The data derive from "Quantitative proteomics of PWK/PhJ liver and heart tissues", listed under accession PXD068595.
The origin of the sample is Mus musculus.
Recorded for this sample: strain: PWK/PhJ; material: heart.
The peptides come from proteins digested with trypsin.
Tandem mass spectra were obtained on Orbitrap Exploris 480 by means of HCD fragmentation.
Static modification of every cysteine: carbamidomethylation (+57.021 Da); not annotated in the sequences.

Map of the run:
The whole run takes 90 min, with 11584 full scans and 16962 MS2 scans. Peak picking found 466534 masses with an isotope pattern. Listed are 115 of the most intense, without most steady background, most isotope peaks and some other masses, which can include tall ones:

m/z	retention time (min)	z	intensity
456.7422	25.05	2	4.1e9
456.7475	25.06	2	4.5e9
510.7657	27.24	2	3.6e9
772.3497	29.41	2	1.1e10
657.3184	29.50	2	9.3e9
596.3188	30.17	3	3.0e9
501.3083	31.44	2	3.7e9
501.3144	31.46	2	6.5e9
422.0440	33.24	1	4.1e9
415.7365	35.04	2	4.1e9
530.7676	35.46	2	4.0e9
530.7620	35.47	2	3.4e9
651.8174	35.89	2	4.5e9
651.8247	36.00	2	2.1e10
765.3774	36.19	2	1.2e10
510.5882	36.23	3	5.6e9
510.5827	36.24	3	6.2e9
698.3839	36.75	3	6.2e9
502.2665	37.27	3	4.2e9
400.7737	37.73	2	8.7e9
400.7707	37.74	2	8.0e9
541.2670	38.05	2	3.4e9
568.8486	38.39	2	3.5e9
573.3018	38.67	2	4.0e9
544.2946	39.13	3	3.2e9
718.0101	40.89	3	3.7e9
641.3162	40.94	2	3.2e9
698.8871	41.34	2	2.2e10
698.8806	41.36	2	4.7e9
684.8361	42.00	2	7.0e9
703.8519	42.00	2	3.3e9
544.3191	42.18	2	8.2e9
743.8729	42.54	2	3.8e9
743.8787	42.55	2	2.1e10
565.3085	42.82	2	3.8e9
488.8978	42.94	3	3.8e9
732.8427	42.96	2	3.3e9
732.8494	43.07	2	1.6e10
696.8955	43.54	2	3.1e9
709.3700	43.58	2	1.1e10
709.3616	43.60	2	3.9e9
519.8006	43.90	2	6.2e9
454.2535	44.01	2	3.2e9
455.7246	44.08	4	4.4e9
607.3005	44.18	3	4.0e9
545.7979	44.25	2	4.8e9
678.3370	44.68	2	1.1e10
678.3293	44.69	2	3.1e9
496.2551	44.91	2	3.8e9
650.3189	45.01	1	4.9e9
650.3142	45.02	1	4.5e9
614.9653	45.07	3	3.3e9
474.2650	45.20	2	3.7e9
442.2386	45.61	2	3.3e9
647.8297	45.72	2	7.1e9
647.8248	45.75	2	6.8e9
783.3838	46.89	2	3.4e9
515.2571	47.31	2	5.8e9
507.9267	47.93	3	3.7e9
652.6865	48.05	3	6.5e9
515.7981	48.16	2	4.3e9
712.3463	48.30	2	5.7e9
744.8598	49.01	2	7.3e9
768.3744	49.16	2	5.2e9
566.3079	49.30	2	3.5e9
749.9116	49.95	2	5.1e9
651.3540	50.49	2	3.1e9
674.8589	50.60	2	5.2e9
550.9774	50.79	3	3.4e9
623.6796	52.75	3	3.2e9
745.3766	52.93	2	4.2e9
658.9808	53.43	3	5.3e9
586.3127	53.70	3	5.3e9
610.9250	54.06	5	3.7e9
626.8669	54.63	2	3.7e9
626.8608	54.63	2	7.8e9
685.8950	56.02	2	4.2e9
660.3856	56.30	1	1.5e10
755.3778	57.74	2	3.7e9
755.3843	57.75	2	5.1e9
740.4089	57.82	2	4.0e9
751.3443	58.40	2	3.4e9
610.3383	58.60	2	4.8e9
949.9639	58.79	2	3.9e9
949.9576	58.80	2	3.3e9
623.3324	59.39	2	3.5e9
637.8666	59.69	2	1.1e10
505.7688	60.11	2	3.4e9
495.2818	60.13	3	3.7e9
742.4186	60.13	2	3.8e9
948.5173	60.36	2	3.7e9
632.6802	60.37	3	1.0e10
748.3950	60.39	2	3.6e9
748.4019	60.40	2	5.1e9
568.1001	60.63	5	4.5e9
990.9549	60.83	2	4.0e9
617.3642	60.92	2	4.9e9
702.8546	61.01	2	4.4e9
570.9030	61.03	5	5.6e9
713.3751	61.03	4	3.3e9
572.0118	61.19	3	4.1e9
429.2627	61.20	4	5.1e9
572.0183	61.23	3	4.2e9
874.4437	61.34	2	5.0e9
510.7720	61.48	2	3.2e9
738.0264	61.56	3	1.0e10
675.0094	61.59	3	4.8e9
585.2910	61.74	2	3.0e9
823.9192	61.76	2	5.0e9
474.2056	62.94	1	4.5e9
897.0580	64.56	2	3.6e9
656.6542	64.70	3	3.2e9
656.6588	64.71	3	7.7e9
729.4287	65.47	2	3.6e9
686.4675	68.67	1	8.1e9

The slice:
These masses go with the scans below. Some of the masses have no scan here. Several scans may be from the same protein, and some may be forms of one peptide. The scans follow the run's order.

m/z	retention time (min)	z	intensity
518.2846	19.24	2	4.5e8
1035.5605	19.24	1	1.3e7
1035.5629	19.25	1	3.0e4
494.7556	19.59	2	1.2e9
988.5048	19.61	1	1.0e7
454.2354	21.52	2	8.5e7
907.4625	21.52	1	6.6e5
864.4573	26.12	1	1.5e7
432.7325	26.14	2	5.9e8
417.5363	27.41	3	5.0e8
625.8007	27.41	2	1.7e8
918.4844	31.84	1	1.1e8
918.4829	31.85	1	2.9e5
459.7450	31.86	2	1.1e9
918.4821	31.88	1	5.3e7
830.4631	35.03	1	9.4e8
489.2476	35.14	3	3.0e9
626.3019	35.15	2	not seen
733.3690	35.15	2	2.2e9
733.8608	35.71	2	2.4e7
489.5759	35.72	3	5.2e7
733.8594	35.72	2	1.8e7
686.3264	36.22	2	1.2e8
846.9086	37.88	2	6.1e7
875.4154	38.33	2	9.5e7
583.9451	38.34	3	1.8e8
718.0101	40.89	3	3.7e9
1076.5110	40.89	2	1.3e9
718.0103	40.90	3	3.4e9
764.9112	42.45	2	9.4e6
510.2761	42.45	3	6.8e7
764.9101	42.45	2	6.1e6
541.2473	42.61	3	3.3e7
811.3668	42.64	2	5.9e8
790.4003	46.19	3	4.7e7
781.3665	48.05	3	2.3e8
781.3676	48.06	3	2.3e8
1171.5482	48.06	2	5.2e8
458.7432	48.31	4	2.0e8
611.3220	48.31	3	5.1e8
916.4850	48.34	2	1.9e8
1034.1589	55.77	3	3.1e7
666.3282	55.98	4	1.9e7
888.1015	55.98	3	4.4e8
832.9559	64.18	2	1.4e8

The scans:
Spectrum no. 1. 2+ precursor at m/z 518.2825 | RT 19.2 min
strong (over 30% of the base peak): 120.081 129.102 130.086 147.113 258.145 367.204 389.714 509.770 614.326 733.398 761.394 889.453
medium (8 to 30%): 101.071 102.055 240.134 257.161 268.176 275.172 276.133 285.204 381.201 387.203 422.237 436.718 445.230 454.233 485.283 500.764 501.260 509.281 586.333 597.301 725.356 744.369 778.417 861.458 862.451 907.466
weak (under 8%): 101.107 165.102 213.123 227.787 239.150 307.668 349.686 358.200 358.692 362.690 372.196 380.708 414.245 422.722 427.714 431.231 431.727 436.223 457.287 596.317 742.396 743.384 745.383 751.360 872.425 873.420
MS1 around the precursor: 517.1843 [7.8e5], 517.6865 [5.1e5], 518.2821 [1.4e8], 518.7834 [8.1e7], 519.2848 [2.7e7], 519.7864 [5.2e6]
Assigned peaks:
101.071  immonium Q
101.107  a1
102.055  immonium E
120.081  immonium F
129.102  y1-H2O
130.086  y1-NH3
147.113  y1
257.161  y2-H2O
258.145  y2-NH3
268.176  b2-NH3
275.172  y2
276.133  int FQ
285.204  b2
307.668  b5++
372.196  b6-H2O++
381.201  b6++
414.245  b3
422.237  y3
436.223  b7-H2O++
436.718  b7-NH3++
445.230  b7++
454.233  y7++
457.287  a4
485.283  b4
509.281  prec-H2O++
509.770  prec-NH3++
586.333  a5
596.317  b5-H2O
597.301  b5-NH3
614.326  b5
733.398  a6
743.384  b6-H2O
744.369  b6-NH3
751.360  y6
761.394  b6
861.458  a7
872.425  b7-NH3
889.453  b7
907.466  y7
Candidates, best first: {"KREAEFQK": "high, 99%"}
From: Myosin-6 (Myh6, Q02566) (or a close relative)

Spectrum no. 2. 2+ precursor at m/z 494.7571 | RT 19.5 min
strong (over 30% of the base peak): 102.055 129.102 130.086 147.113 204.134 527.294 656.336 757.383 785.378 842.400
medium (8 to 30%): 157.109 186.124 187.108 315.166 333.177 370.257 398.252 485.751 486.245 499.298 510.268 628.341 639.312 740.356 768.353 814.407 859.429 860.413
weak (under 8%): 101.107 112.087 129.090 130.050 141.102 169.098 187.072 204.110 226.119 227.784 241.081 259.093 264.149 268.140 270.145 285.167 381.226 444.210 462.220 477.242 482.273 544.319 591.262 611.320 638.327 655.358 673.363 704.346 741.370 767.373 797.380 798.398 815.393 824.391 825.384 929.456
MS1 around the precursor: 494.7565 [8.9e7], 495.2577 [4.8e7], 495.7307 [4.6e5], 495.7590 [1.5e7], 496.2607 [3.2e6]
Assigned peaks:
101.107  immonium K
102.055  immonium E
112.087  immonium R-NH3
129.102  y1-H2O
130.086  y1-NH3
147.113  y1
186.124  y2-H2O
187.072  int EG
187.108  y2-NH3
204.134  y2
241.081  int EE-H2O
259.093  int EE
264.149  b4++
268.140  b2-NH3
285.167  b2
315.166  y3-H2O
333.177  y3
370.257  a3
381.226  b3-NH3
398.252  b3
444.210  y4-H2O
462.220  y4
485.751  prec-H2O++
486.245  prec-NH3++
499.298  a4
510.268  b4-NH3
527.294  b4
591.262  y5
628.341  a5
638.327  b5-H2O
639.312  b5-NH3
656.336  b5
704.346  y6
757.383  a6
767.373  b6-H2O
768.353  b6-NH3
785.378  b6
814.407  a7
824.391  b7-H2O
842.400  b7
Candidates, best first: {"RQLEEEGK": "high, 99%"}
From: Myosin-6 (Myh6, Q02566)

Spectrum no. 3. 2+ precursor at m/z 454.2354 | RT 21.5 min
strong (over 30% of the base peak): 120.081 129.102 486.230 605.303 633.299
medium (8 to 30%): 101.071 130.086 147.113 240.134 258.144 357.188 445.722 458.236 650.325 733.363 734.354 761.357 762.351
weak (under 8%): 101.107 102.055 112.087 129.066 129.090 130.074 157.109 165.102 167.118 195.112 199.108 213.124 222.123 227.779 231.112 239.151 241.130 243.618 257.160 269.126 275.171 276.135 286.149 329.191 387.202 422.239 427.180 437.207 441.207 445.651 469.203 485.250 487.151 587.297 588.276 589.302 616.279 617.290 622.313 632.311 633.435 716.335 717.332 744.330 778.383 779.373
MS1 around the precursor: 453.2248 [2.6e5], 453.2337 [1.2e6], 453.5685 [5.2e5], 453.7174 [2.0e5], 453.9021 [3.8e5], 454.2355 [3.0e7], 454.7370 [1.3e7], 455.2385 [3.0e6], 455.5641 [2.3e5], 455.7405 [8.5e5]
Against scan 1, this peptide measures about 128.09 Da lighter. Shared peaks include scan 1's y1, y2 and y3. Shifted by that mass, divided by the ion's charge: scan 1's b3 to 286.149 (b2 here), b4 to 357.188 (b3 here), b5 to 486.230 (b4 here), b5++ to 243.618 (b4++ here), b6 to 633.299 (b5 here).
Assigned peaks:
101.071  immonium Q
101.107  immonium K
102.055  immonium E
112.087  immonium R-NH3
120.081  immonium F
129.102  y1-H2O
130.086  y1-NH3
147.113  y1
243.618  b4++
257.160  y2-H2O
258.144  y2-NH3
269.126  b2-NH3
275.171  y2
276.135  int FQ
286.149  b2
329.191  a3
357.188  b3
422.239  y3
445.722  prec-NH3++
458.236  a4
469.203  b4-NH3
486.230  b4
605.303  a5
633.299  b5
733.363  a6
744.330  b6-NH3
761.357  b6
Candidates, best first: {"REAEFQK": "high, 99%"}
From: Myosin-6 (Myh6, Q02566) (or a close relative)

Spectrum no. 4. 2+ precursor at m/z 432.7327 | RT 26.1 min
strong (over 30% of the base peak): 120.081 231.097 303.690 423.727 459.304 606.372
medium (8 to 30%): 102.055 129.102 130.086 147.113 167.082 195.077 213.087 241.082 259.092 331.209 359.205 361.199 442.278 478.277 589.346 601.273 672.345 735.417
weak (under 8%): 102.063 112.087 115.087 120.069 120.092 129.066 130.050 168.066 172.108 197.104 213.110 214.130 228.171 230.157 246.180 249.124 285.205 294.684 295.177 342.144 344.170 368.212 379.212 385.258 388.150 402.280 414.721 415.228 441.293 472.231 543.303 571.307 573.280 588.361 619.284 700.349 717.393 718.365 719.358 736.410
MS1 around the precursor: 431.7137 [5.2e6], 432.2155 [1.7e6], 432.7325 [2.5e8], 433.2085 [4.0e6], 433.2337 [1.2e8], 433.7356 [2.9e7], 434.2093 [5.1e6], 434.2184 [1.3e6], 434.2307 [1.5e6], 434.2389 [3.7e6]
Assigned peaks:
102.055  a1
112.087  immonium R-NH3
120.081  immonium F
129.102  y1-H2O
130.086  y1-NH3
147.113  y1
214.130  int GR
228.171  y2-H2O
230.157  y4++
231.097  a2
241.082  b2-H2O
246.180  y2
259.092  b2
295.177  y5-NH3++
303.690  y5++
359.205  y6-H2O++
361.199  int FGR
368.212  y6++
385.258  y3-NH3
388.150  b3-H2O
402.280  y3
423.727  prec-H2O++
441.293  y4-H2O
442.278  y4-NH3
459.304  y4
589.346  y5-NH3
601.273  b5-H2O
606.372  y5
619.284  b5
700.349  b6-H2O
735.417  y6
Candidates, best first: {"EEFGRVK": "high, 99%"}
From: Myosin-6 (Myh6, Q02566) (or a close relative)

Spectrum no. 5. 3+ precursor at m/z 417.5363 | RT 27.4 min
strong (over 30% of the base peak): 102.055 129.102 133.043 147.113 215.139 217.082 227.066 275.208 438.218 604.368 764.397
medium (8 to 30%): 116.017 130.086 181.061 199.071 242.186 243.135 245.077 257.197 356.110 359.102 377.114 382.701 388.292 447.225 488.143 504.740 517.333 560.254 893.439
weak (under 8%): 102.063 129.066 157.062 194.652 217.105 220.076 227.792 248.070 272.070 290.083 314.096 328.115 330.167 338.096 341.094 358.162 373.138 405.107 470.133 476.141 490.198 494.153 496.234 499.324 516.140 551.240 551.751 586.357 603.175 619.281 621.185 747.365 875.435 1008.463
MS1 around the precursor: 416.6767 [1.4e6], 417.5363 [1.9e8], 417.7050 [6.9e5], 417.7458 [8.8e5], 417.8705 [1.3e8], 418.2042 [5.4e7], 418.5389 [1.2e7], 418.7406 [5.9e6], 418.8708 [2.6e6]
Assigned peaks:
102.055  immonium E
129.102  y1-H2O
130.086  y1-NH3
133.043  immonium C(cam)
147.113  y1
194.652  y3++
199.071  int SE-H2O
215.139  a2
217.082  int SE
220.076  int CS-CO
227.066  int ED-H2O
242.186  int LK
243.135  b2
245.077  int ED
248.070  int CS
257.197  y2-H2O
272.070  int EC-H2O
275.208  y2
290.083  int EC
330.167  a3
358.162  b3
359.102  int ECS-H2O
377.114  int ECS
382.701  y6++
388.292  y3
405.107  int DEC
438.218  y7-H2O++
447.225  y7++
490.198  int CSEL
499.324  y4-H2O
504.740  y8++
517.333  y4
560.254  y9-H2O++
586.357  y5-H2O
604.368  y5
747.365  y6-NH3
764.397  y6
875.435  y7-H2O
893.439  y7
1008.463  y8
Candidates, best first: {"LEDECSELKK": "high, 99%"}
From: Myosin-6 (Myh6, Q02566) (or a close relative)

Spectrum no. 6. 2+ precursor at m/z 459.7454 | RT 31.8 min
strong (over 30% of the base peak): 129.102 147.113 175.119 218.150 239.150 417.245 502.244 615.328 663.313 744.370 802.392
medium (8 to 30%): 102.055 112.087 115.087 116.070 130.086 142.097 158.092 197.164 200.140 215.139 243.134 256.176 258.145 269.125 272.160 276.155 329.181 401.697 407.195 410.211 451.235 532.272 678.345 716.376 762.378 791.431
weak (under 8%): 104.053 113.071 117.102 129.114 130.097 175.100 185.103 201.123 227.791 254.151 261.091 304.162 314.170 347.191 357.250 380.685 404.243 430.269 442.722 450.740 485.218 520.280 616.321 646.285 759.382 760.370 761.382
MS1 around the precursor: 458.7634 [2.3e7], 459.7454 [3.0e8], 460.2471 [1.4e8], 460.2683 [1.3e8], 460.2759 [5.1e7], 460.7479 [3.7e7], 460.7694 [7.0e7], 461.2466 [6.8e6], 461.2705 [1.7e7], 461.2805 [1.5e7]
Assigned peaks:
102.055  immonium E
104.053  immonium M
112.087  immonium R-NH3
129.114  immonium R
158.092  y1-NH3
175.119  y1
215.139  int LE-CO
239.150  b2-NH3
243.134  int LE
256.176  b2
304.162  y2
401.697  y6-NH3++
410.211  y6++
417.245  y3
450.740  prec-H2O++
451.235  prec-NH3++
485.218  b4-NH3
502.244  b4
532.272  y4
615.328  b5
646.285  y5-NH3
663.313  y5
716.376  a6
744.370  b6
802.392  y6-NH3
Candidates, best first: {"VRMDLER": "high, 99%"}
From: Myosin-6 (Myh6, Q02566) (or a close relative)
Likely also present: KLSAIMEK (2+, m/z 460.27): y1 147.113, y2 276.155, y3 407.195, y4 520.280, y6 678.345, y7 791.431

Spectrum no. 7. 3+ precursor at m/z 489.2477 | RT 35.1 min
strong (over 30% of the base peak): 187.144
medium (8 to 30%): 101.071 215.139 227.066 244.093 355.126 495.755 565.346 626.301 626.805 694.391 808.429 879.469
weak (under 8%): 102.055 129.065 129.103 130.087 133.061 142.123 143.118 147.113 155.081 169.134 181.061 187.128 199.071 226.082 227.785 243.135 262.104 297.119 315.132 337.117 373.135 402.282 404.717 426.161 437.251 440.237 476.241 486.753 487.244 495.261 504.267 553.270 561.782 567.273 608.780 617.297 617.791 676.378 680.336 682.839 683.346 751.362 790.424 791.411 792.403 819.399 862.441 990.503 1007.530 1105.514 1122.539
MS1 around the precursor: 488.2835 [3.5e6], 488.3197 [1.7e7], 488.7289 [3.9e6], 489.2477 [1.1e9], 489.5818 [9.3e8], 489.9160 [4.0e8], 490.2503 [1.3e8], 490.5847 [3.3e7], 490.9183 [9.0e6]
Assigned peaks:
101.071  immonium Q
102.055  immonium E
129.103  y1-H2O
130.087  y1-NH3
147.113  y1
187.144  a2
215.139  b2
243.135  int LE
244.093  int DQ
315.132  int DQA
355.126  int EDQ-H2O
373.135  int EDQ
402.282  y3
404.717  y6++
440.237  y7++
495.261  y8-H2O++
495.755  y8-NH3++
504.267  y8++
553.270  y9-NH3++
561.782  y9++
565.346  y4
617.297  y10-H2O++
617.791  y10-NH3++
626.301  y10++
626.805  y10++ iso1
676.378  y5-H2O
682.839  y11++
683.346  y11++ iso1
694.391  y5
790.424  y6-H2O
791.411  y6-NH3
808.429  y6
862.441  y7-NH3
879.469  y7
990.503  y8-NH3
1007.530  y8
Candidates, best first: {"TLEDQANEYRVK": "high, 99%"}
From: Myosin-6 (Myh6, Q02566)

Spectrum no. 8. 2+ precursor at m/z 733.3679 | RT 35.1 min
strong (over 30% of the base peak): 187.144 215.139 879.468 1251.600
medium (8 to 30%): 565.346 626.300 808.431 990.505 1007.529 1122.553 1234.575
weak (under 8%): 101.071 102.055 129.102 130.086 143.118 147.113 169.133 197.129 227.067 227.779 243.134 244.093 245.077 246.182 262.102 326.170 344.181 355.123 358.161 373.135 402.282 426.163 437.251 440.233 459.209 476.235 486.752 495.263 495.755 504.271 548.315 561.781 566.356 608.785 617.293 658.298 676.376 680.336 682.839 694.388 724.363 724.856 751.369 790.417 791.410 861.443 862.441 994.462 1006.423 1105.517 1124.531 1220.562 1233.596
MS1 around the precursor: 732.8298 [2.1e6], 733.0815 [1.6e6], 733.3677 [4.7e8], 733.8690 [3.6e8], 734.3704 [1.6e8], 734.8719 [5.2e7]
Same neutral mass as scan 7, at another charge and at about the same time. Shared peaks include that scan's y6, y7, y7++, y8, y8++, y9++, y10++ and y11++.
Assigned peaks:
101.071  immonium Q
102.055  immonium E
129.102  y1-H2O
130.086  y1-NH3
147.113  y1
187.144  a2
197.129  b2-H2O
215.139  b2
227.067  int ED-H2O
243.134  int LE
244.093  int DQ
245.077  int ED
246.182  y2
326.170  b3-H2O
344.181  b3
355.123  int EDQ-H2O
358.161  int LED
373.135  int EDQ
402.282  y3
440.233  y7++
459.209  b4
495.263  y8-H2O++
495.755  y8-NH3++
504.271  y8++
548.315  y4-NH3
561.781  y9++
565.346  y4
617.293  y10-H2O++
626.300  y10++
658.298  b6
676.376  y5-H2O
682.839  y11++
694.388  y5
724.363  prec-H2O++
724.856  prec-NH3++
790.417  y6-H2O
791.410  y6-NH3
808.431  y6
862.441  y7-NH3
879.468  y7
990.505  y8-NH3
1007.529  y8
1105.517  y9-NH3
1122.553  y9
1220.562  b10
1233.596  y10-H2O
1234.575  y10-NH3
1251.600  y10
Candidates, best first: {"TLEDQANEYRVK": "high, 99%"}
From: Myosin-6 (Myh6, Q02566)

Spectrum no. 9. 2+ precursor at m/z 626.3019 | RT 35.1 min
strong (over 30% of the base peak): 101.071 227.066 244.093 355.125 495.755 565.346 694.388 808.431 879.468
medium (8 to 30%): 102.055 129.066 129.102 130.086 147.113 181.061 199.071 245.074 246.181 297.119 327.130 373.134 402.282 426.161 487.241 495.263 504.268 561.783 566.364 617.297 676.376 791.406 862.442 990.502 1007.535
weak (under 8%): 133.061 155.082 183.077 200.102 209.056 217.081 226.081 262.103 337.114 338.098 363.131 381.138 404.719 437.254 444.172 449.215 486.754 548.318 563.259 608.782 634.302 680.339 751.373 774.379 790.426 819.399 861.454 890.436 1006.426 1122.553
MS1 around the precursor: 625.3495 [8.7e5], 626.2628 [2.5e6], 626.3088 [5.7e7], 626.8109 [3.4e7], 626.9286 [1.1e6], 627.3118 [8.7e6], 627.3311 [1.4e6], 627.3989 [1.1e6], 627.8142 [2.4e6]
Against scan 8, the neutral mass is about 214.13 Da lighter. The peaks in common include scan 8's y4, y5, y6, y7, y8, y8++, y9 and y9++. Shifted by that mass: scan 8's b4 to 245.074 (b2 here), b6 to 444.172 (b4 here), b10 to 1006.426 (b8 here).
Assigned peaks:
101.071  immonium Q
102.055  a1
129.102  y1-H2O
130.086  y1-NH3
147.113  y1
200.102  int QA
217.081  a2
227.066  b2-H2O
244.093  int DQ
245.074  b2
246.181  y2
355.125  b3-H2O
373.134  b3
402.282  y3
404.719  y6++
426.161  b4-H2O
444.172  b4
449.215  int EYR
495.263  y8-H2O++
495.755  y8-NH3++
504.268  y8++
548.318  y4-NH3
561.783  y9++
563.259  int NEYR
565.346  y4
617.297  prec-H2O++
676.376  y5-H2O
694.388  y5
790.426  y6-H2O
791.406  y6-NH3
808.431  y6
861.454  y7-H2O
862.442  y7-NH3
879.468  y7
990.502  y8-NH3
1006.426  b8
1007.535  y8
1122.553  y9
Candidates, best first: {"EDQANEYRVK": "high, 99%"}
From: Myosin-6 (Myh6, Q02566)

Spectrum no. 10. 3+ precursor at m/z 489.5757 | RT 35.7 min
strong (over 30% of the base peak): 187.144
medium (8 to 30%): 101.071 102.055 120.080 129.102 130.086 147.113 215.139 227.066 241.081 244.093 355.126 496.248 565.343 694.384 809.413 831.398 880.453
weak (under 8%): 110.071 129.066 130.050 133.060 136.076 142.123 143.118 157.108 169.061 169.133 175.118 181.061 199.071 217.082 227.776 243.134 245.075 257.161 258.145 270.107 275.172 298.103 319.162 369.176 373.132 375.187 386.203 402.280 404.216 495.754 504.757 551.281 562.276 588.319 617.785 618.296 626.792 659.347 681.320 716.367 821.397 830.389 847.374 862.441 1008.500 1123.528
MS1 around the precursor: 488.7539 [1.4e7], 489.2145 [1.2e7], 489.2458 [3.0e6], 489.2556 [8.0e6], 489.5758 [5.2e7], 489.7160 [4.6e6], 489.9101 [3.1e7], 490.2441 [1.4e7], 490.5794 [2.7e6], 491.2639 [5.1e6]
Against scan 7, the neutral mass is about 0.98 Da heavier. The peaks in common include that scan's b2, y1, y3, y4 and y5. Shifted by that mass, divided by the ion's charge: scan 7's y6 to 809.413, y7 to 880.453, y8 to 1008.500, y8++ to 504.757, y9++ to 562.276.
Assigned peaks:
101.071  immonium Q
102.055  immonium E
129.102  y1-H2O
130.086  y1-NH3
136.076  immonium Y
147.113  y1
187.144  a2
215.139  b2
217.082  int ED-CO
227.066  int ED-H2O
243.134  int LE
244.093  int DQ
245.075  int ED
355.126  int EDQ-H2O
373.132  int EDQ
402.280  y3
495.754  y8-H2O++
496.248  y8-NH3++
504.757  y8++
562.276  y9++
565.343  y4
617.785  y10-H2O++
626.792  y10++
694.384  y5
809.413  y6
862.441  y7-H2O
880.453  y7
1008.500  y8
1123.528  y9
Candidates, best first: {"TLEDQAN(+0.98)EYRVK": "high, 99%"}
From: Myosin-6 (Myh6, Q02566)

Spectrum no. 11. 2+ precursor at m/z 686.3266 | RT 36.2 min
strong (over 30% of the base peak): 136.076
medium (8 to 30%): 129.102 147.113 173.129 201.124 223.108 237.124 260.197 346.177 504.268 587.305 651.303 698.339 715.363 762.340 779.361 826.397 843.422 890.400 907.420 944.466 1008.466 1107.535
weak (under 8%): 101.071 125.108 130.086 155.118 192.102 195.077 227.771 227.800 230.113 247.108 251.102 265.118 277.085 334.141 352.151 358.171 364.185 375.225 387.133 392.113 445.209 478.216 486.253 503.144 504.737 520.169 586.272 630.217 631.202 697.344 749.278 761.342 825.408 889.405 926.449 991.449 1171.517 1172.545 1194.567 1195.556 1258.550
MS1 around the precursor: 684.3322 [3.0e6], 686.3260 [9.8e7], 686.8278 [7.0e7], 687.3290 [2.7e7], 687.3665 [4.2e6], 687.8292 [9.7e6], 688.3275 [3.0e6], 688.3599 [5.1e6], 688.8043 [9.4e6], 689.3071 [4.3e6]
Assigned peaks:
101.071  immonium Q
129.102  y1-H2O
130.086  y1-NH3
136.076  immonium Y
147.113  y1
173.129  a2
201.124  b2
223.108  int SY-CO
230.113  int TQ
237.124  int YT-CO
247.108  int YT-H2O
251.102  int SY
260.197  y2
265.118  int YT
277.085  int M(+15.99)E
334.141  int SYT-H2O
346.177  b3-H2O
352.151  int SYT
358.171  int TQQ
364.185  b3
375.225  y3
392.113  int M(+15.99)ED
445.209  y7-H2O++
486.253  y4-H2O
504.268  y4
504.737  y8++
520.169  int QM(+15.99)ED
586.272  y9++
587.305  y5-CH4SO
651.303  y5
715.363  y6-CH4SO
762.340  y6-NH3
779.361  y6
843.422  y7-CH4SO
889.405  y7-H2O
890.400  y7-NH3
907.420  y7
944.466  y8-CH4SO
991.449  y8-NH3
1008.466  y8
1107.535  y9-CH4SO
1194.567  y10-CH4SO
Candidates, best first: {"LSYTQQM(+15.99)EDLK": "high, 99%"}
From: Myosin-6 (Myh6, Q02566)

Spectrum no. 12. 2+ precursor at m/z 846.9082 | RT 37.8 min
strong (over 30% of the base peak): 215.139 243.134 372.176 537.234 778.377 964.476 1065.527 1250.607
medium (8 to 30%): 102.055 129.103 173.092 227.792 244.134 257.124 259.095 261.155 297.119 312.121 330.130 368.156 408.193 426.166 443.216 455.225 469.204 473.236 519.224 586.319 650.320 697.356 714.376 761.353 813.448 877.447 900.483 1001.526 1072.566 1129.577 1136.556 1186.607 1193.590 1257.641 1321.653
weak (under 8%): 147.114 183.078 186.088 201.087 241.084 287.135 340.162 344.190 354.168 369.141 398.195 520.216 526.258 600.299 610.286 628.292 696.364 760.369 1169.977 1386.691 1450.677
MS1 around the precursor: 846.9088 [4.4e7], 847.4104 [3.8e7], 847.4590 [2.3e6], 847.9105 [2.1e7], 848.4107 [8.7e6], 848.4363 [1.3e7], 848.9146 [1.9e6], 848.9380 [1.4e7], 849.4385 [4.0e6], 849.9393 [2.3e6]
Assigned peaks:
102.055  immonium E
129.103  y1-H2O
147.114  y1
173.092  int AT
183.078  int EA-H2O
186.088  int AGG
201.087  int EA
215.139  a2
241.084  int EE-H2O
243.134  b2
257.124  int AGGA
259.095  int EE
261.155  y2
287.135  int GGAT
312.121  int EEA-H2O
330.130  int EEA
354.168  b3-H2O
372.176  b3
408.193  y3
443.216  b4
473.236  y4-CH4SO
519.224  y4-H2O
520.216  y4-NH3
537.234  y4
586.319  y5-CH4SO
600.299  a7
610.286  b7-H2O
628.292  b7
650.320  y5
714.376  y6-CH4SO
760.369  y6-H2O
761.353  y6-NH3
778.377  y6
813.448  y7-CH4SO
877.447  y7
900.483  y8-CH4SO
964.476  y8
1001.526  y9-CH4SO
1065.527  y9
1072.566  y10-CH4SO
1136.556  y10
1186.607  y12-CH4SO
1193.590  y11
1250.607  y12
1257.641  y13-CH4SO
1321.653  y13
1386.691  y14-CH4SO
1450.677  y14
Candidates, best first: {"LEEAGGATSVQIEM(+15.99)NK": "high, 99%"}
From: Myosin-6 (Myh6, Q02566) (or a close relative)

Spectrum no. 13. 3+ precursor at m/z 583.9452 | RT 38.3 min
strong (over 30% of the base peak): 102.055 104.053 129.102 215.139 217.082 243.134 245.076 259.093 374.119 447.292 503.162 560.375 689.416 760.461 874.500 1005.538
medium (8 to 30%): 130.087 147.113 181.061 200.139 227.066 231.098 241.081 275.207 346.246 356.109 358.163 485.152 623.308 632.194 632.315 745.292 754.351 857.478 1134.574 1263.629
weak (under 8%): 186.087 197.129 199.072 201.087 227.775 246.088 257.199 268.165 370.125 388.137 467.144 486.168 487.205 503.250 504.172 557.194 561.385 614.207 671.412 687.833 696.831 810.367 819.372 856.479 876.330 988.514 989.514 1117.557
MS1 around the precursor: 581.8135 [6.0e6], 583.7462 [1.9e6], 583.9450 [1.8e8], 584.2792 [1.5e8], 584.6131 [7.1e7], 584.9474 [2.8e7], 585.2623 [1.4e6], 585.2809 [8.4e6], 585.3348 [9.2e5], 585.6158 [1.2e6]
Assigned peaks:
102.055  immonium E
104.053  immonium M
129.102  y1-H2O
130.087  y1-NH3
147.113  y1
186.087  int NA
200.139  int AK
201.087  int AE
215.139  a2
217.082  int ED-CO
227.066  int ED-H2O
231.098  int EE-CO
241.081  int EE-H2O
243.134  b2
245.076  int ED
246.088  int MN
257.199  y2-H2O
259.093  int EE
275.207  y2
346.246  y3
356.109  int EDE-H2O
358.163  b3
370.125  int EEE-H2O
374.119  int EDE
388.137  int EEE
447.292  y4
487.205  b4
503.162  int EDEE
504.172  int EEMN
560.375  y5
623.308  y11-H2O++
632.315  y11++
671.412  y6-H2O
687.833  y12-H2O++
689.416  y6
696.831  y12++
745.292  b6
754.351  y13++
760.461  y7
810.367  y14-NH3++
856.479  y8-H2O
857.478  y8-NH3
874.500  y8
876.330  b7
988.514  y9-NH3
989.514  y9-NH3 iso1
1005.538  y9
1117.557  y10-NH3
1134.574  y10
1263.629  y11
Candidates, best first: {"LEDEEEMNAELTAKK": "high, 99%"}
From: Myosin-6 (Myh6, Q02566) (or a close relative)

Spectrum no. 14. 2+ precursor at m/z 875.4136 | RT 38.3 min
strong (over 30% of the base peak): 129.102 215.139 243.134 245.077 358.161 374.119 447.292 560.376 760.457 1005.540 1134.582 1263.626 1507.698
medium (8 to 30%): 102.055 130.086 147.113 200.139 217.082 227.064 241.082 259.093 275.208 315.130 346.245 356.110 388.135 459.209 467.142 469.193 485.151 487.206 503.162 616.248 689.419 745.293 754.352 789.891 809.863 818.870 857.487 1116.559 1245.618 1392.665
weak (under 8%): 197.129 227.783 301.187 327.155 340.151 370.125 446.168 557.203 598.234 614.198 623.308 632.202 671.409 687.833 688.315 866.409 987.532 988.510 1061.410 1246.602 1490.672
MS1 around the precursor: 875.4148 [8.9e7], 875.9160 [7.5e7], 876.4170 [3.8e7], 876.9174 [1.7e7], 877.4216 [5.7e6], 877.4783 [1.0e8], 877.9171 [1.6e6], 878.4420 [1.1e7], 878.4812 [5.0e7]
Same neutral mass as scan 13, at another charge and at about the same time. Recurring here: that scan's y4, y5, y6, y7, y9, y10, y11 and y13++.
Assigned peaks:
102.055  immonium E
129.102  y1-H2O
130.086  y1-NH3
147.113  y1
200.139  int AK
215.139  a2
217.082  int ED-CO
227.064  int ED-H2O
241.082  int EE-H2O
243.134  b2
245.077  int ED
259.093  int EE
275.208  y2
301.187  int TAK
315.130  int NAE
340.151  b3-H2O
346.245  y3
356.110  int EDE-H2O
358.161  b3
370.125  int EEE-H2O
374.119  int EDE
388.135  int EEE
446.168  int EMNA
447.292  y4
459.209  a4
469.193  b4-H2O
487.206  b4
503.162  int EDEE
560.376  y5
598.234  b5-H2O
616.248  b5
623.308  y11-H2O++
671.409  y6-H2O
687.833  y12-H2O++
689.419  y6
745.293  b6
754.352  y13++
760.457  y7
809.863  y14-H2O++
818.870  y14++
866.409  prec-H2O++
987.532  y9-H2O
988.510  y9-NH3
1005.540  y9
1061.410  b9
1134.582  y10
1245.618  y11-H2O
1246.602  y11-NH3
1263.626  y11
1392.665  y12
1490.672  y13-NH3
1507.698  y13
Candidates, best first: {"LEDEEEMNAELTAKK": "high, 99%"}
From: Myosin-6 (Myh6, Q02566) (or a close relative)

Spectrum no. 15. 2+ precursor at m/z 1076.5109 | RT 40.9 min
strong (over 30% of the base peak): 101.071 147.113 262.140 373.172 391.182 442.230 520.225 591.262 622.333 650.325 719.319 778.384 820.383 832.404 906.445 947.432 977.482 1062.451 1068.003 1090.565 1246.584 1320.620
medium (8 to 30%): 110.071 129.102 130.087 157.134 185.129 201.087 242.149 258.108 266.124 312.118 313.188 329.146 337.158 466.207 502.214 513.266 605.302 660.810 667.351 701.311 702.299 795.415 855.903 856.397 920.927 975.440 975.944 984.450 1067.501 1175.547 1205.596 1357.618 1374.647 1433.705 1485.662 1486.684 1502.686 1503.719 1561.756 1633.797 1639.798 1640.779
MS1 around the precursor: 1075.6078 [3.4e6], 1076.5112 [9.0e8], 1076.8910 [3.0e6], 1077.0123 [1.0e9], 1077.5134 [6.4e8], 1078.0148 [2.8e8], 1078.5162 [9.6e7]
Assigned peaks:
101.071  immonium Q
110.071  immonium H
129.102  y1-H2O
130.087  y1-NH3
147.113  y1
157.134  a2
185.129  b2
201.087  int EA
242.149  int LQ
258.108  int QE
262.140  y2
266.124  int HQ
313.188  b3
329.146  int QEA
373.172  y3-H2O
391.182  y3
442.230  b4
466.207  int QEAH
502.214  y4-H2O
513.266  b5
520.225  y4
591.262  y5
622.333  a6
650.325  b6
660.810  b12++
701.311  y6-H2O
702.299  y6-NH3
719.319  y6
778.384  b7
820.383  y14++
832.404  y7
855.903  y15++
856.397  y15++ iso1
906.445  b8
947.432  y8
975.440  y17-H2O++
975.944  y17-NH3++
977.482  b9
984.450  y17++
1062.451  y9
1067.501  prec-H2O++
1068.003  prec-NH3++
1090.565  b10
1175.547  y10
1205.596  b11
1246.584  y11
1320.620  b12
1357.618  y12-NH3
1374.647  y12
1433.705  b13
1485.662  y13-NH3
1502.686  y13
1561.756  b14
Candidates, best first: {"ALQEAHQQALDDLQAEEDK": "high, 99%"}
From: Myosin-6 (Myh6, Q02566) (or a close relative)

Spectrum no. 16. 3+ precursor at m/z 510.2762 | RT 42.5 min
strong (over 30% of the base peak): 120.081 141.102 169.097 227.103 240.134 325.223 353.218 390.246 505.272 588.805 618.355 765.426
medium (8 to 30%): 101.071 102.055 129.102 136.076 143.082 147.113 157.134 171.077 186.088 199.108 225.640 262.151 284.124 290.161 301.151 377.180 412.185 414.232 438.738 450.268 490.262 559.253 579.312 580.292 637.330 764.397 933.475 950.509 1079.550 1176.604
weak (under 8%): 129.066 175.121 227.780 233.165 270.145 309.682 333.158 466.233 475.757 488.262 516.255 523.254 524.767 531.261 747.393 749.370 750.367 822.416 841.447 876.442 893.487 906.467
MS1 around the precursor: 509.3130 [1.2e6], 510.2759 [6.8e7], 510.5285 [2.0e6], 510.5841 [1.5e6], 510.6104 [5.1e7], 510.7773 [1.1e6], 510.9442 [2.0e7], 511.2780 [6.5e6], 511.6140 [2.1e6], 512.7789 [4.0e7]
Assigned peaks:
101.071  immonium Q
102.055  immonium E
120.081  immonium F
129.102  y1-H2O
141.102  a2
143.082  int AA
147.113  y1
169.097  b2
186.088  int GQ
199.108  int PE-CO
227.103  int PE
240.134  b3
284.124  int PEG
309.682  y5++
325.223  a4
333.158  int GQF
353.218  b4
390.246  y3
412.185  int PEGQ
438.738  y7-NH3++
450.268  b5
475.757  y8++
505.272  y4
559.253  int PEGQF
579.312  b6
580.292  y10-NH3++
588.805  y10++
618.355  y5
764.397  b8
765.426  y6
893.487  y7
933.475  y8-NH3
950.509  y8
1079.550  y9
1176.604  y10
Candidates, best first: {"PAAIPEGQFIDSRK": "high, 99%"}
From: Myosin-6 (Myh6, Q02566) (or a close relative)

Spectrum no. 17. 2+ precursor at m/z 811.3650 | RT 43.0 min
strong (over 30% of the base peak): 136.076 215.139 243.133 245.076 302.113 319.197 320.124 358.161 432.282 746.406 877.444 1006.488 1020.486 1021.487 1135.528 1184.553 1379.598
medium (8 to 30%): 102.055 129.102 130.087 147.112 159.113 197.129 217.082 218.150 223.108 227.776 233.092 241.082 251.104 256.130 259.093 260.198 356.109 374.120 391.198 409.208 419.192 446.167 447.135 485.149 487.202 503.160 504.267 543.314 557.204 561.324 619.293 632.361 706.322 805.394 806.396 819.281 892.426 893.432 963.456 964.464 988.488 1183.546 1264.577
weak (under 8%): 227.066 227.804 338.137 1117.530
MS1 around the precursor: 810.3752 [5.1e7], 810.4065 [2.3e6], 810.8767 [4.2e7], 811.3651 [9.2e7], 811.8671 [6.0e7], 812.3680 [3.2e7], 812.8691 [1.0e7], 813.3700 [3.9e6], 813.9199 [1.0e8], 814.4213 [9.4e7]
Against scan 14, this peptide measures about 128.10 Da lighter. Recurring here: that scan's b2, b3, b4 and y1. Shifted by that mass: scan 14's y3 to 218.150 (y2 here), y4 to 319.197 (y3 here), y5 to 432.282 (y4 here), y6 to 561.324 (y5 here), y7 to 632.361 (y6 here).
Assigned peaks:
102.055  immonium E
129.102  y1-H2O
130.087  y1-NH3
147.112  y1
215.139  a2
217.082  int ED-CO
218.150  y2
227.066  int ED-H2O
241.082  int EE-H2O
243.133  b2
245.076  int ED
259.093  int EE
319.197  y3
356.109  int EDE-H2O
358.161  b3
374.120  int EDE
432.282  y4
446.167  int EMNA
487.202  b4
503.160  int EDEE
543.314  y5-H2O
561.324  y5
632.361  y6
746.406  y7
877.444  y8
1006.488  y9
1135.528  y10
1264.577  y11
1379.598  y12
Candidates, best first: {"LEDEEEMNAELTAK": "high, 99%"}
From: Myosin-6 (Myh6, Q02566) (or a close relative)
Likely also present: YSSVYGASVSDEDLK (2+, m/z 810.38): b2 251.104, y2 260.198, b3 338.137, y4 504.267, y5 619.293, y6 706.322, y7 805.394, y8 892.426, y9 963.456, y10 1020.486, y11 1183.546

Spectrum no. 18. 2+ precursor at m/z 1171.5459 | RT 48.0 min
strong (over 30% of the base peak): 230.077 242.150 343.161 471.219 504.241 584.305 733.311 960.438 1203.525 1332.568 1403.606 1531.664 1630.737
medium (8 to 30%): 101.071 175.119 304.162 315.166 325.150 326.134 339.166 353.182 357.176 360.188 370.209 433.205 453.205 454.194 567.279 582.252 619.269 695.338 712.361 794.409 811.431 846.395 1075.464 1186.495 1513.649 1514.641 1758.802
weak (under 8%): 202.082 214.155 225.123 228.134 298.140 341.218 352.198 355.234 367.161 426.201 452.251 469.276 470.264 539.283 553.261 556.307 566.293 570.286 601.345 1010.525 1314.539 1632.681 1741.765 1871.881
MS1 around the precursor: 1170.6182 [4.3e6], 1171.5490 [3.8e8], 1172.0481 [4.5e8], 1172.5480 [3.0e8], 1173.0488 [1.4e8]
Assigned peaks:
101.071  immonium Q
175.119  y1
202.082  a2
214.155  int LQ-CO
228.134  int QV
230.077  b2
242.150  int LQ
304.162  y2
315.166  a3
325.150  b3-H2O
326.134  b3-NH3
341.218  int LQV
343.161  b3
355.234  int LQL
357.176  int DLQ
370.209  int QLQ
433.205  y3
453.205  b4-H2O
454.194  b4-NH3
469.276  int QLQV
470.264  int DLQL
471.219  b4
504.241  y4
556.307  a5
566.293  b5-H2O
567.279  b5-NH3
584.305  b5
619.269  y5
695.338  b6-NH3
712.361  b6
733.311  y6
794.409  b7-NH3
811.431  b7
846.395  y7
960.438  y8
1010.525  b9
1075.464  y9
1186.495  y10-NH3
1203.525  y10
1332.568  y11
1403.606  y12
1513.649  y13-H2O
1514.641  y13-NH3
1531.664  y13
1630.737  y14
1741.765  y15-NH3
1758.802  y15
1871.881  y16
Candidates, best first: {"NDLQLQVQAEQDNLNDAEER": "high, 99%"}
From: Myosin-6 (Myh6, Q02566)

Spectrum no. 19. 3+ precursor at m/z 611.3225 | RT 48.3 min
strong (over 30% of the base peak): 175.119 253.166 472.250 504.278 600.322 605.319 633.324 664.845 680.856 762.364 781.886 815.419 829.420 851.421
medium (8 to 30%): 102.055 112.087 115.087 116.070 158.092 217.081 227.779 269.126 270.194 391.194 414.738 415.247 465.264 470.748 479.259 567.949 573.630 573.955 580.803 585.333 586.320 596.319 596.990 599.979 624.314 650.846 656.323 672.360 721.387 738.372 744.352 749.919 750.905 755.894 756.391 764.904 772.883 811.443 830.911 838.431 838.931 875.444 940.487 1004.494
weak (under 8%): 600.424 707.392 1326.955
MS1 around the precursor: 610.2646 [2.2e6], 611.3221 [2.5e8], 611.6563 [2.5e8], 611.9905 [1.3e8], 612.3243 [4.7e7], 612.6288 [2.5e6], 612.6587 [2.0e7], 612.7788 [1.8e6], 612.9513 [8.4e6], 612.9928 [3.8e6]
Assigned peaks:
102.055  immonium E
112.087  immonium R-NH3
158.092  y1-NH3
175.119  y1
217.081  int SE
253.166  b2-NH3
270.194  b2
391.194  y3
414.738  b7++
470.748  b8-NH3++
472.250  b4
479.259  b8++
504.278  y4
573.630  y14+++
580.803  y9++
585.333  b5
600.322  b10++
605.319  prec-H2O+++
624.314  y10++
633.324  y5
656.323  b11-NH3++
664.845  b11++
672.360  b6
680.856  y11++
721.387  b12++
738.372  y12++
744.352  y6-H2O
755.894  b13-H2O++
756.391  b13-NH3++
762.364  y6
764.904  b13++
772.883  y13-H2O++
781.886  y13++
811.443  b7-NH3
829.420  b14++
851.421  y14-NH3++
875.444  y7
940.487  b8-NH3
1004.494  y8
Candidates, best first: {"LRSDLSRELEEISER": "high, 99%"}
From: Myosin-6 (Myh6, Q02566) (or a close relative)

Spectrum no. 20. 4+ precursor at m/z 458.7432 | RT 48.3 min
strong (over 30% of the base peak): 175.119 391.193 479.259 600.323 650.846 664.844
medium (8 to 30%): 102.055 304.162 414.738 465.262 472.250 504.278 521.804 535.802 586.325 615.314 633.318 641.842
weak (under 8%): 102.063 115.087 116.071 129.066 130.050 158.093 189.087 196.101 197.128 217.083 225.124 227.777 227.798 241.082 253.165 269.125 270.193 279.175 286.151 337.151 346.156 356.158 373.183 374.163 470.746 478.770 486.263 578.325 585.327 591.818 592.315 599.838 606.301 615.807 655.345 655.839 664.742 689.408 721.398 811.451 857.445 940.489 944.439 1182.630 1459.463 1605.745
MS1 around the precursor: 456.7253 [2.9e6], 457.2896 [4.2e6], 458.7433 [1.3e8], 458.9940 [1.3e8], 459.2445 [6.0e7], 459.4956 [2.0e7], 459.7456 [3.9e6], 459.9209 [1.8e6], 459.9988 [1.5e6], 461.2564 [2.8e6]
The same neutral mass as scan 19, at another charge and at about the same time. The peaks in common include that scan's b7++, b8++, b10++, b11++, y1, y3, y4 and y5.
Assigned peaks:
102.055  immonium E
158.093  y1-NH3
175.119  y1
189.087  int SE-CO
196.101  y3++
217.083  int SE
253.165  b2-NH3
270.193  b2
286.151  y2-H2O
304.162  y2
373.183  y3-H2O
374.163  y3-NH3
391.193  y3
414.738  b7++
470.746  b8-NH3++
472.250  b4
479.259  b8++
486.263  y4-H2O
504.278  y4
535.802  b9++
600.323  b10++
615.314  y5-H2O
615.807  y10-NH3++
633.318  y5
655.345  b6-NH3
655.839  b11-H2O++
664.844  b11++
940.489  b8-NH3
Candidates, best first: {"LRSDLSRELEEISER": "high, 99%"}
From: Myosin-6 (Myh6, Q02566) (or a close relative)

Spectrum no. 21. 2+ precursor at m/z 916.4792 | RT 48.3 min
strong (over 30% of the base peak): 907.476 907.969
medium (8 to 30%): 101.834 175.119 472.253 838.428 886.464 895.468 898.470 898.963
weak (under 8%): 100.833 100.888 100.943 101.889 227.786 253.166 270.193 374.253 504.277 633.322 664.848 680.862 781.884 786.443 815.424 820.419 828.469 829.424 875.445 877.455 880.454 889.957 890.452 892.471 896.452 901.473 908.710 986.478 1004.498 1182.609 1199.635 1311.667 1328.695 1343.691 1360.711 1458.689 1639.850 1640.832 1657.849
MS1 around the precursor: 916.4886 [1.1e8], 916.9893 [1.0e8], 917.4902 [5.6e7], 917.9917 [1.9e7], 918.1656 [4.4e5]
The same neutral mass as scan 20, in a different charge state and at about the same time. Shared peaks include that scan's b2, b4, b11++, y1, y4 and y5.
Assigned peaks:
175.119  y1
253.166  b2-NH3
270.193  b2
472.253  b4
504.277  y4
633.322  y5
664.848  b11++
680.862  y11++
781.884  y13++
820.419  b14-H2O++
828.469  b7
829.424  b14++
875.445  y7
907.476  prec-H2O++
907.969  prec-NH3++
986.478  y8-H2O
1004.498  y8
1182.609  b10-NH3
1199.635  b10
1311.667  b11-NH3
1328.695  b11
1343.691  y11-NH3
1360.711  y11
1458.689  y12-NH3
1639.850  b14-H2O
1640.832  b14-NH3
1657.849  b14
Candidates, best first: {"LRSDLSRELEEISER": "high, 99%"}
From: Myosin-6 (Myh6, Q02566) (or a close relative)

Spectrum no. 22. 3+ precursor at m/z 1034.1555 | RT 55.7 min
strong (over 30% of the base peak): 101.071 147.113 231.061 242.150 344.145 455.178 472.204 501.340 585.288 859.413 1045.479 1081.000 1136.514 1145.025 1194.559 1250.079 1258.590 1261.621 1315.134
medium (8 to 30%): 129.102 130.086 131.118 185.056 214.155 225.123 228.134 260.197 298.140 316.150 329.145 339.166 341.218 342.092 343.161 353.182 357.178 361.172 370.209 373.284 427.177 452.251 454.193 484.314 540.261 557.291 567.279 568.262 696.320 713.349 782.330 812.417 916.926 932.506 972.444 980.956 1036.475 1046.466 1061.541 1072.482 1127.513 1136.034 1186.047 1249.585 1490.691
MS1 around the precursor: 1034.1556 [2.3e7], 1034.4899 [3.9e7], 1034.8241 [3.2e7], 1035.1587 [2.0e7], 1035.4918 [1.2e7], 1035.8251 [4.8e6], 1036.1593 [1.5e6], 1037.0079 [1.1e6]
Assigned peaks:
101.071  immonium Q
129.102  y1-H2O
130.086  y1-NH3
147.113  y1
214.155  int LQ-CO
228.134  int QV
231.061  b2
242.150  int LQ
260.197  y2
316.150  a3
329.145  int QAE
341.218  int LQV
343.161  int DNL
344.145  b3
357.178  int DLQ
370.209  int QLQ
373.284  y3
454.193  b4-H2O
455.178  b4-NH3
472.204  b4
484.314  y4-NH3
501.340  y4
557.291  a5
567.279  b5-H2O
568.262  b5-NH3
585.288  b5
696.320  b6-NH3
713.349  b6
812.417  b7
859.413  y14++
916.926  y15++
932.506  y7
972.444  y16-NH3++
980.956  y16++
1036.475  y17-H2O++
1045.479  y17++
1061.541  y8
1072.482  y18-NH3++
1081.000  y18++
1136.514  y19-NH3++
1145.025  y19++
1186.047  y20-NH3++
1194.559  y20++
1249.585  y21-H2O++
1250.079  y21-NH3++
1258.590  y21++
1261.621  y10
1315.134  y22++
1490.691  y12
Candidates, best first: {"N(+0.98)DLQLQVQAEQDNLNDAEERCDQLIK": "high, 98%"}
From: Myosin-6 (Myh6, Q02566)

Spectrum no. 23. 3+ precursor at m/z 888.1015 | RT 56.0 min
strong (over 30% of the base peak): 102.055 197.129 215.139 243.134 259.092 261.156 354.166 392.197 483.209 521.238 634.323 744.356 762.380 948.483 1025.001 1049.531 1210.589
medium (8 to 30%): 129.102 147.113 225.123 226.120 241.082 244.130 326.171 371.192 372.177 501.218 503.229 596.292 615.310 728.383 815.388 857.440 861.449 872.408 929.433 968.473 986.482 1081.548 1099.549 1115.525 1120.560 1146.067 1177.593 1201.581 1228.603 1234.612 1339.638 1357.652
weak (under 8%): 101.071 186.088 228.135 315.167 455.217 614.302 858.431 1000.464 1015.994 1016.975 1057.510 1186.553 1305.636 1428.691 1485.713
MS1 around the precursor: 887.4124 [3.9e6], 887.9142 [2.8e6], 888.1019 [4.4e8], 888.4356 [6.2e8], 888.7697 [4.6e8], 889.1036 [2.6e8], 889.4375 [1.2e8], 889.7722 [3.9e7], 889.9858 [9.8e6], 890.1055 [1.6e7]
Assigned peaks:
101.071  immonium Q
102.055  a1
129.102  y1-H2O
147.113  y1
186.088  int AGG
215.139  a2
225.123  b2-H2O
228.135  int VQ
241.082  int EE-H2O
243.134  b2
244.130  y2-NH3
259.092  int EE
261.156  y2
315.167  int SVQ
354.166  b3-H2O
371.192  int QIE
372.177  b3
392.197  y3
483.209  b4-H2O
501.218  b4
503.229  y4-H2O
521.238  y4
596.292  b5-H2O
614.302  b5
634.323  y5
762.380  y6
861.449  y7
948.483  y8
968.473  b8-H2O
986.482  b8
1015.994  y19-H2O++
1025.001  y19++
1049.531  y9
1081.548  y20++
1120.560  y10
1146.067  y21++
1177.593  y11
1201.581  b22++
1210.589  y22++
1228.603  b10
1234.612  y12
1305.636  y13
1339.638  b11-H2O
1357.652  b11
1428.691  b12
1485.713  b13
Candidates, best first: {"ELEEISERLEEAGGATSVQIEMNK": "high, 99%"}
From: Myosin-6 (Myh6, Q02566) (or a close relative)

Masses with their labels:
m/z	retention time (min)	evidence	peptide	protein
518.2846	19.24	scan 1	KREAEFQK	Myh6 (or a close relative)
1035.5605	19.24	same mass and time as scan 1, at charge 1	KREAEFQK	Myh6 (or a close relative)
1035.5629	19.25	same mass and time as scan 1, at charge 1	KREAEFQK	Myh6 (or a close relative)
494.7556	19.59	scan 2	RQLEEEGK	Myh6
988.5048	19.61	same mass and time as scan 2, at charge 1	RQLEEEGK	Myh6
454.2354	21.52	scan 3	REAEFQK	Myh6 (or a close relative)
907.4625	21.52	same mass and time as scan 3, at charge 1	REAEFQK	Myh6 (or a close relative)
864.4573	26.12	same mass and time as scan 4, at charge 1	EEFGRVK	Myh6 (or a close relative)
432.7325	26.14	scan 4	EEFGRVK	Myh6 (or a close relative)
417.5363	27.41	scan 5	LEDECSELKK	Myh6 (or a close relative)
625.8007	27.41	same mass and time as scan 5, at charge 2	LEDECSELKK	Myh6 (or a close relative)
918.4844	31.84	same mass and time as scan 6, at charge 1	VRMDLER	Myh6 (or a close relative)
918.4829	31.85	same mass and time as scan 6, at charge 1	VRMDLER	Myh6 (or a close relative)
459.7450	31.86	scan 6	VRMDLER	Myh6 (or a close relative)
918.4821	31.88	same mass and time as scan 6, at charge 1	VRMDLER	Myh6 (or a close relative)
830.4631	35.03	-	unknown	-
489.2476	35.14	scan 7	TLEDQANEYRVK	Myh6
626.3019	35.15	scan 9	EDQANEYRVK	Myh6
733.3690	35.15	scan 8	TLEDQANEYRVK	Myh6
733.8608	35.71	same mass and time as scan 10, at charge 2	TLEDQAN(+0.98)EYRVK	Myh6
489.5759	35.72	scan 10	TLEDQAN(+0.98)EYRVK	Myh6
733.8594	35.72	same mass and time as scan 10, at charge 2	TLEDQAN(+0.98)EYRVK	Myh6
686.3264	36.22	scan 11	LSYTQQM(+15.99)EDLK	Myh6
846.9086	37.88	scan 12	LEEAGGATSVQIEM(+15.99)NK	Myh6 (or a close relative)
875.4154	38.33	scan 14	LEDEEEMNAELTAKK	Myh6 (or a close relative)
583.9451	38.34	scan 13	LEDEEEMNAELTAKK	Myh6 (or a close relative)
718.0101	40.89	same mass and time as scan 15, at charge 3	ALQEAHQQALDDLQAEEDK	Myh6 (or a close relative)
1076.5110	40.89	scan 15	ALQEAHQQALDDLQAEEDK	Myh6 (or a close relative)
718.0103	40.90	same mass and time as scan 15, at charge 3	ALQEAHQQALDDLQAEEDK	Myh6 (or a close relative)
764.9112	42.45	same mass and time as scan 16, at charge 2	PAAIPEGQFIDSRK	Myh6 (or a close relative)
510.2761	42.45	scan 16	PAAIPEGQFIDSRK	Myh6 (or a close relative)
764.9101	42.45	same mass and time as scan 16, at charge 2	PAAIPEGQFIDSRK	Myh6 (or a close relative)
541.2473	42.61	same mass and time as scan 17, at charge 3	LEDEEEMNAELTAK	Myh6 (or a close relative)
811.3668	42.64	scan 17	LEDEEEMNAELTAK	Myh6 (or a close relative)
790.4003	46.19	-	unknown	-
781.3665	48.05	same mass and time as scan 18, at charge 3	NDLQLQVQAEQDNLNDAEER	Myh6
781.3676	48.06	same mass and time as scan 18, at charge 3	NDLQLQVQAEQDNLNDAEER	Myh6
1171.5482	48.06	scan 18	NDLQLQVQAEQDNLNDAEER	Myh6
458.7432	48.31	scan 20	LRSDLSRELEEISER	Myh6 (or a close relative)
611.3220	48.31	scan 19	LRSDLSRELEEISER	Myh6 (or a close relative)
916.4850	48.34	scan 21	LRSDLSRELEEISER	Myh6 (or a close relative)
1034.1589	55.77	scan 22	N(+0.98)DLQLQVQAEQDNLNDAEERCDQLIK	Myh6
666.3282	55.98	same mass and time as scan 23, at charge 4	ELEEISERLEEAGGATSVQIEMNK	Myh6 (or a close relative)
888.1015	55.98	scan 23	ELEEISERLEEAGGATSVQIEMNK	Myh6 (or a close relative)
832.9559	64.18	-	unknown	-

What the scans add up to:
- Scans 1, 2, 3, 4, 5, 6, 7, 8, 9, 10, 11, 12, 13, 14, 15, 16, 17, 18, 19, 20, 21, 22 and 23: 18 peptides of Myosin-6 (Myh6, Q02566). These scans cover residues 729-742, 856-862, 887-912, 928-942, 945-954, 1000-1018, 1046-1052, 1137-1175, 1253-1264 and 1308-1326 of its 1938 residues. 12 of the peptides could also come from a close relative.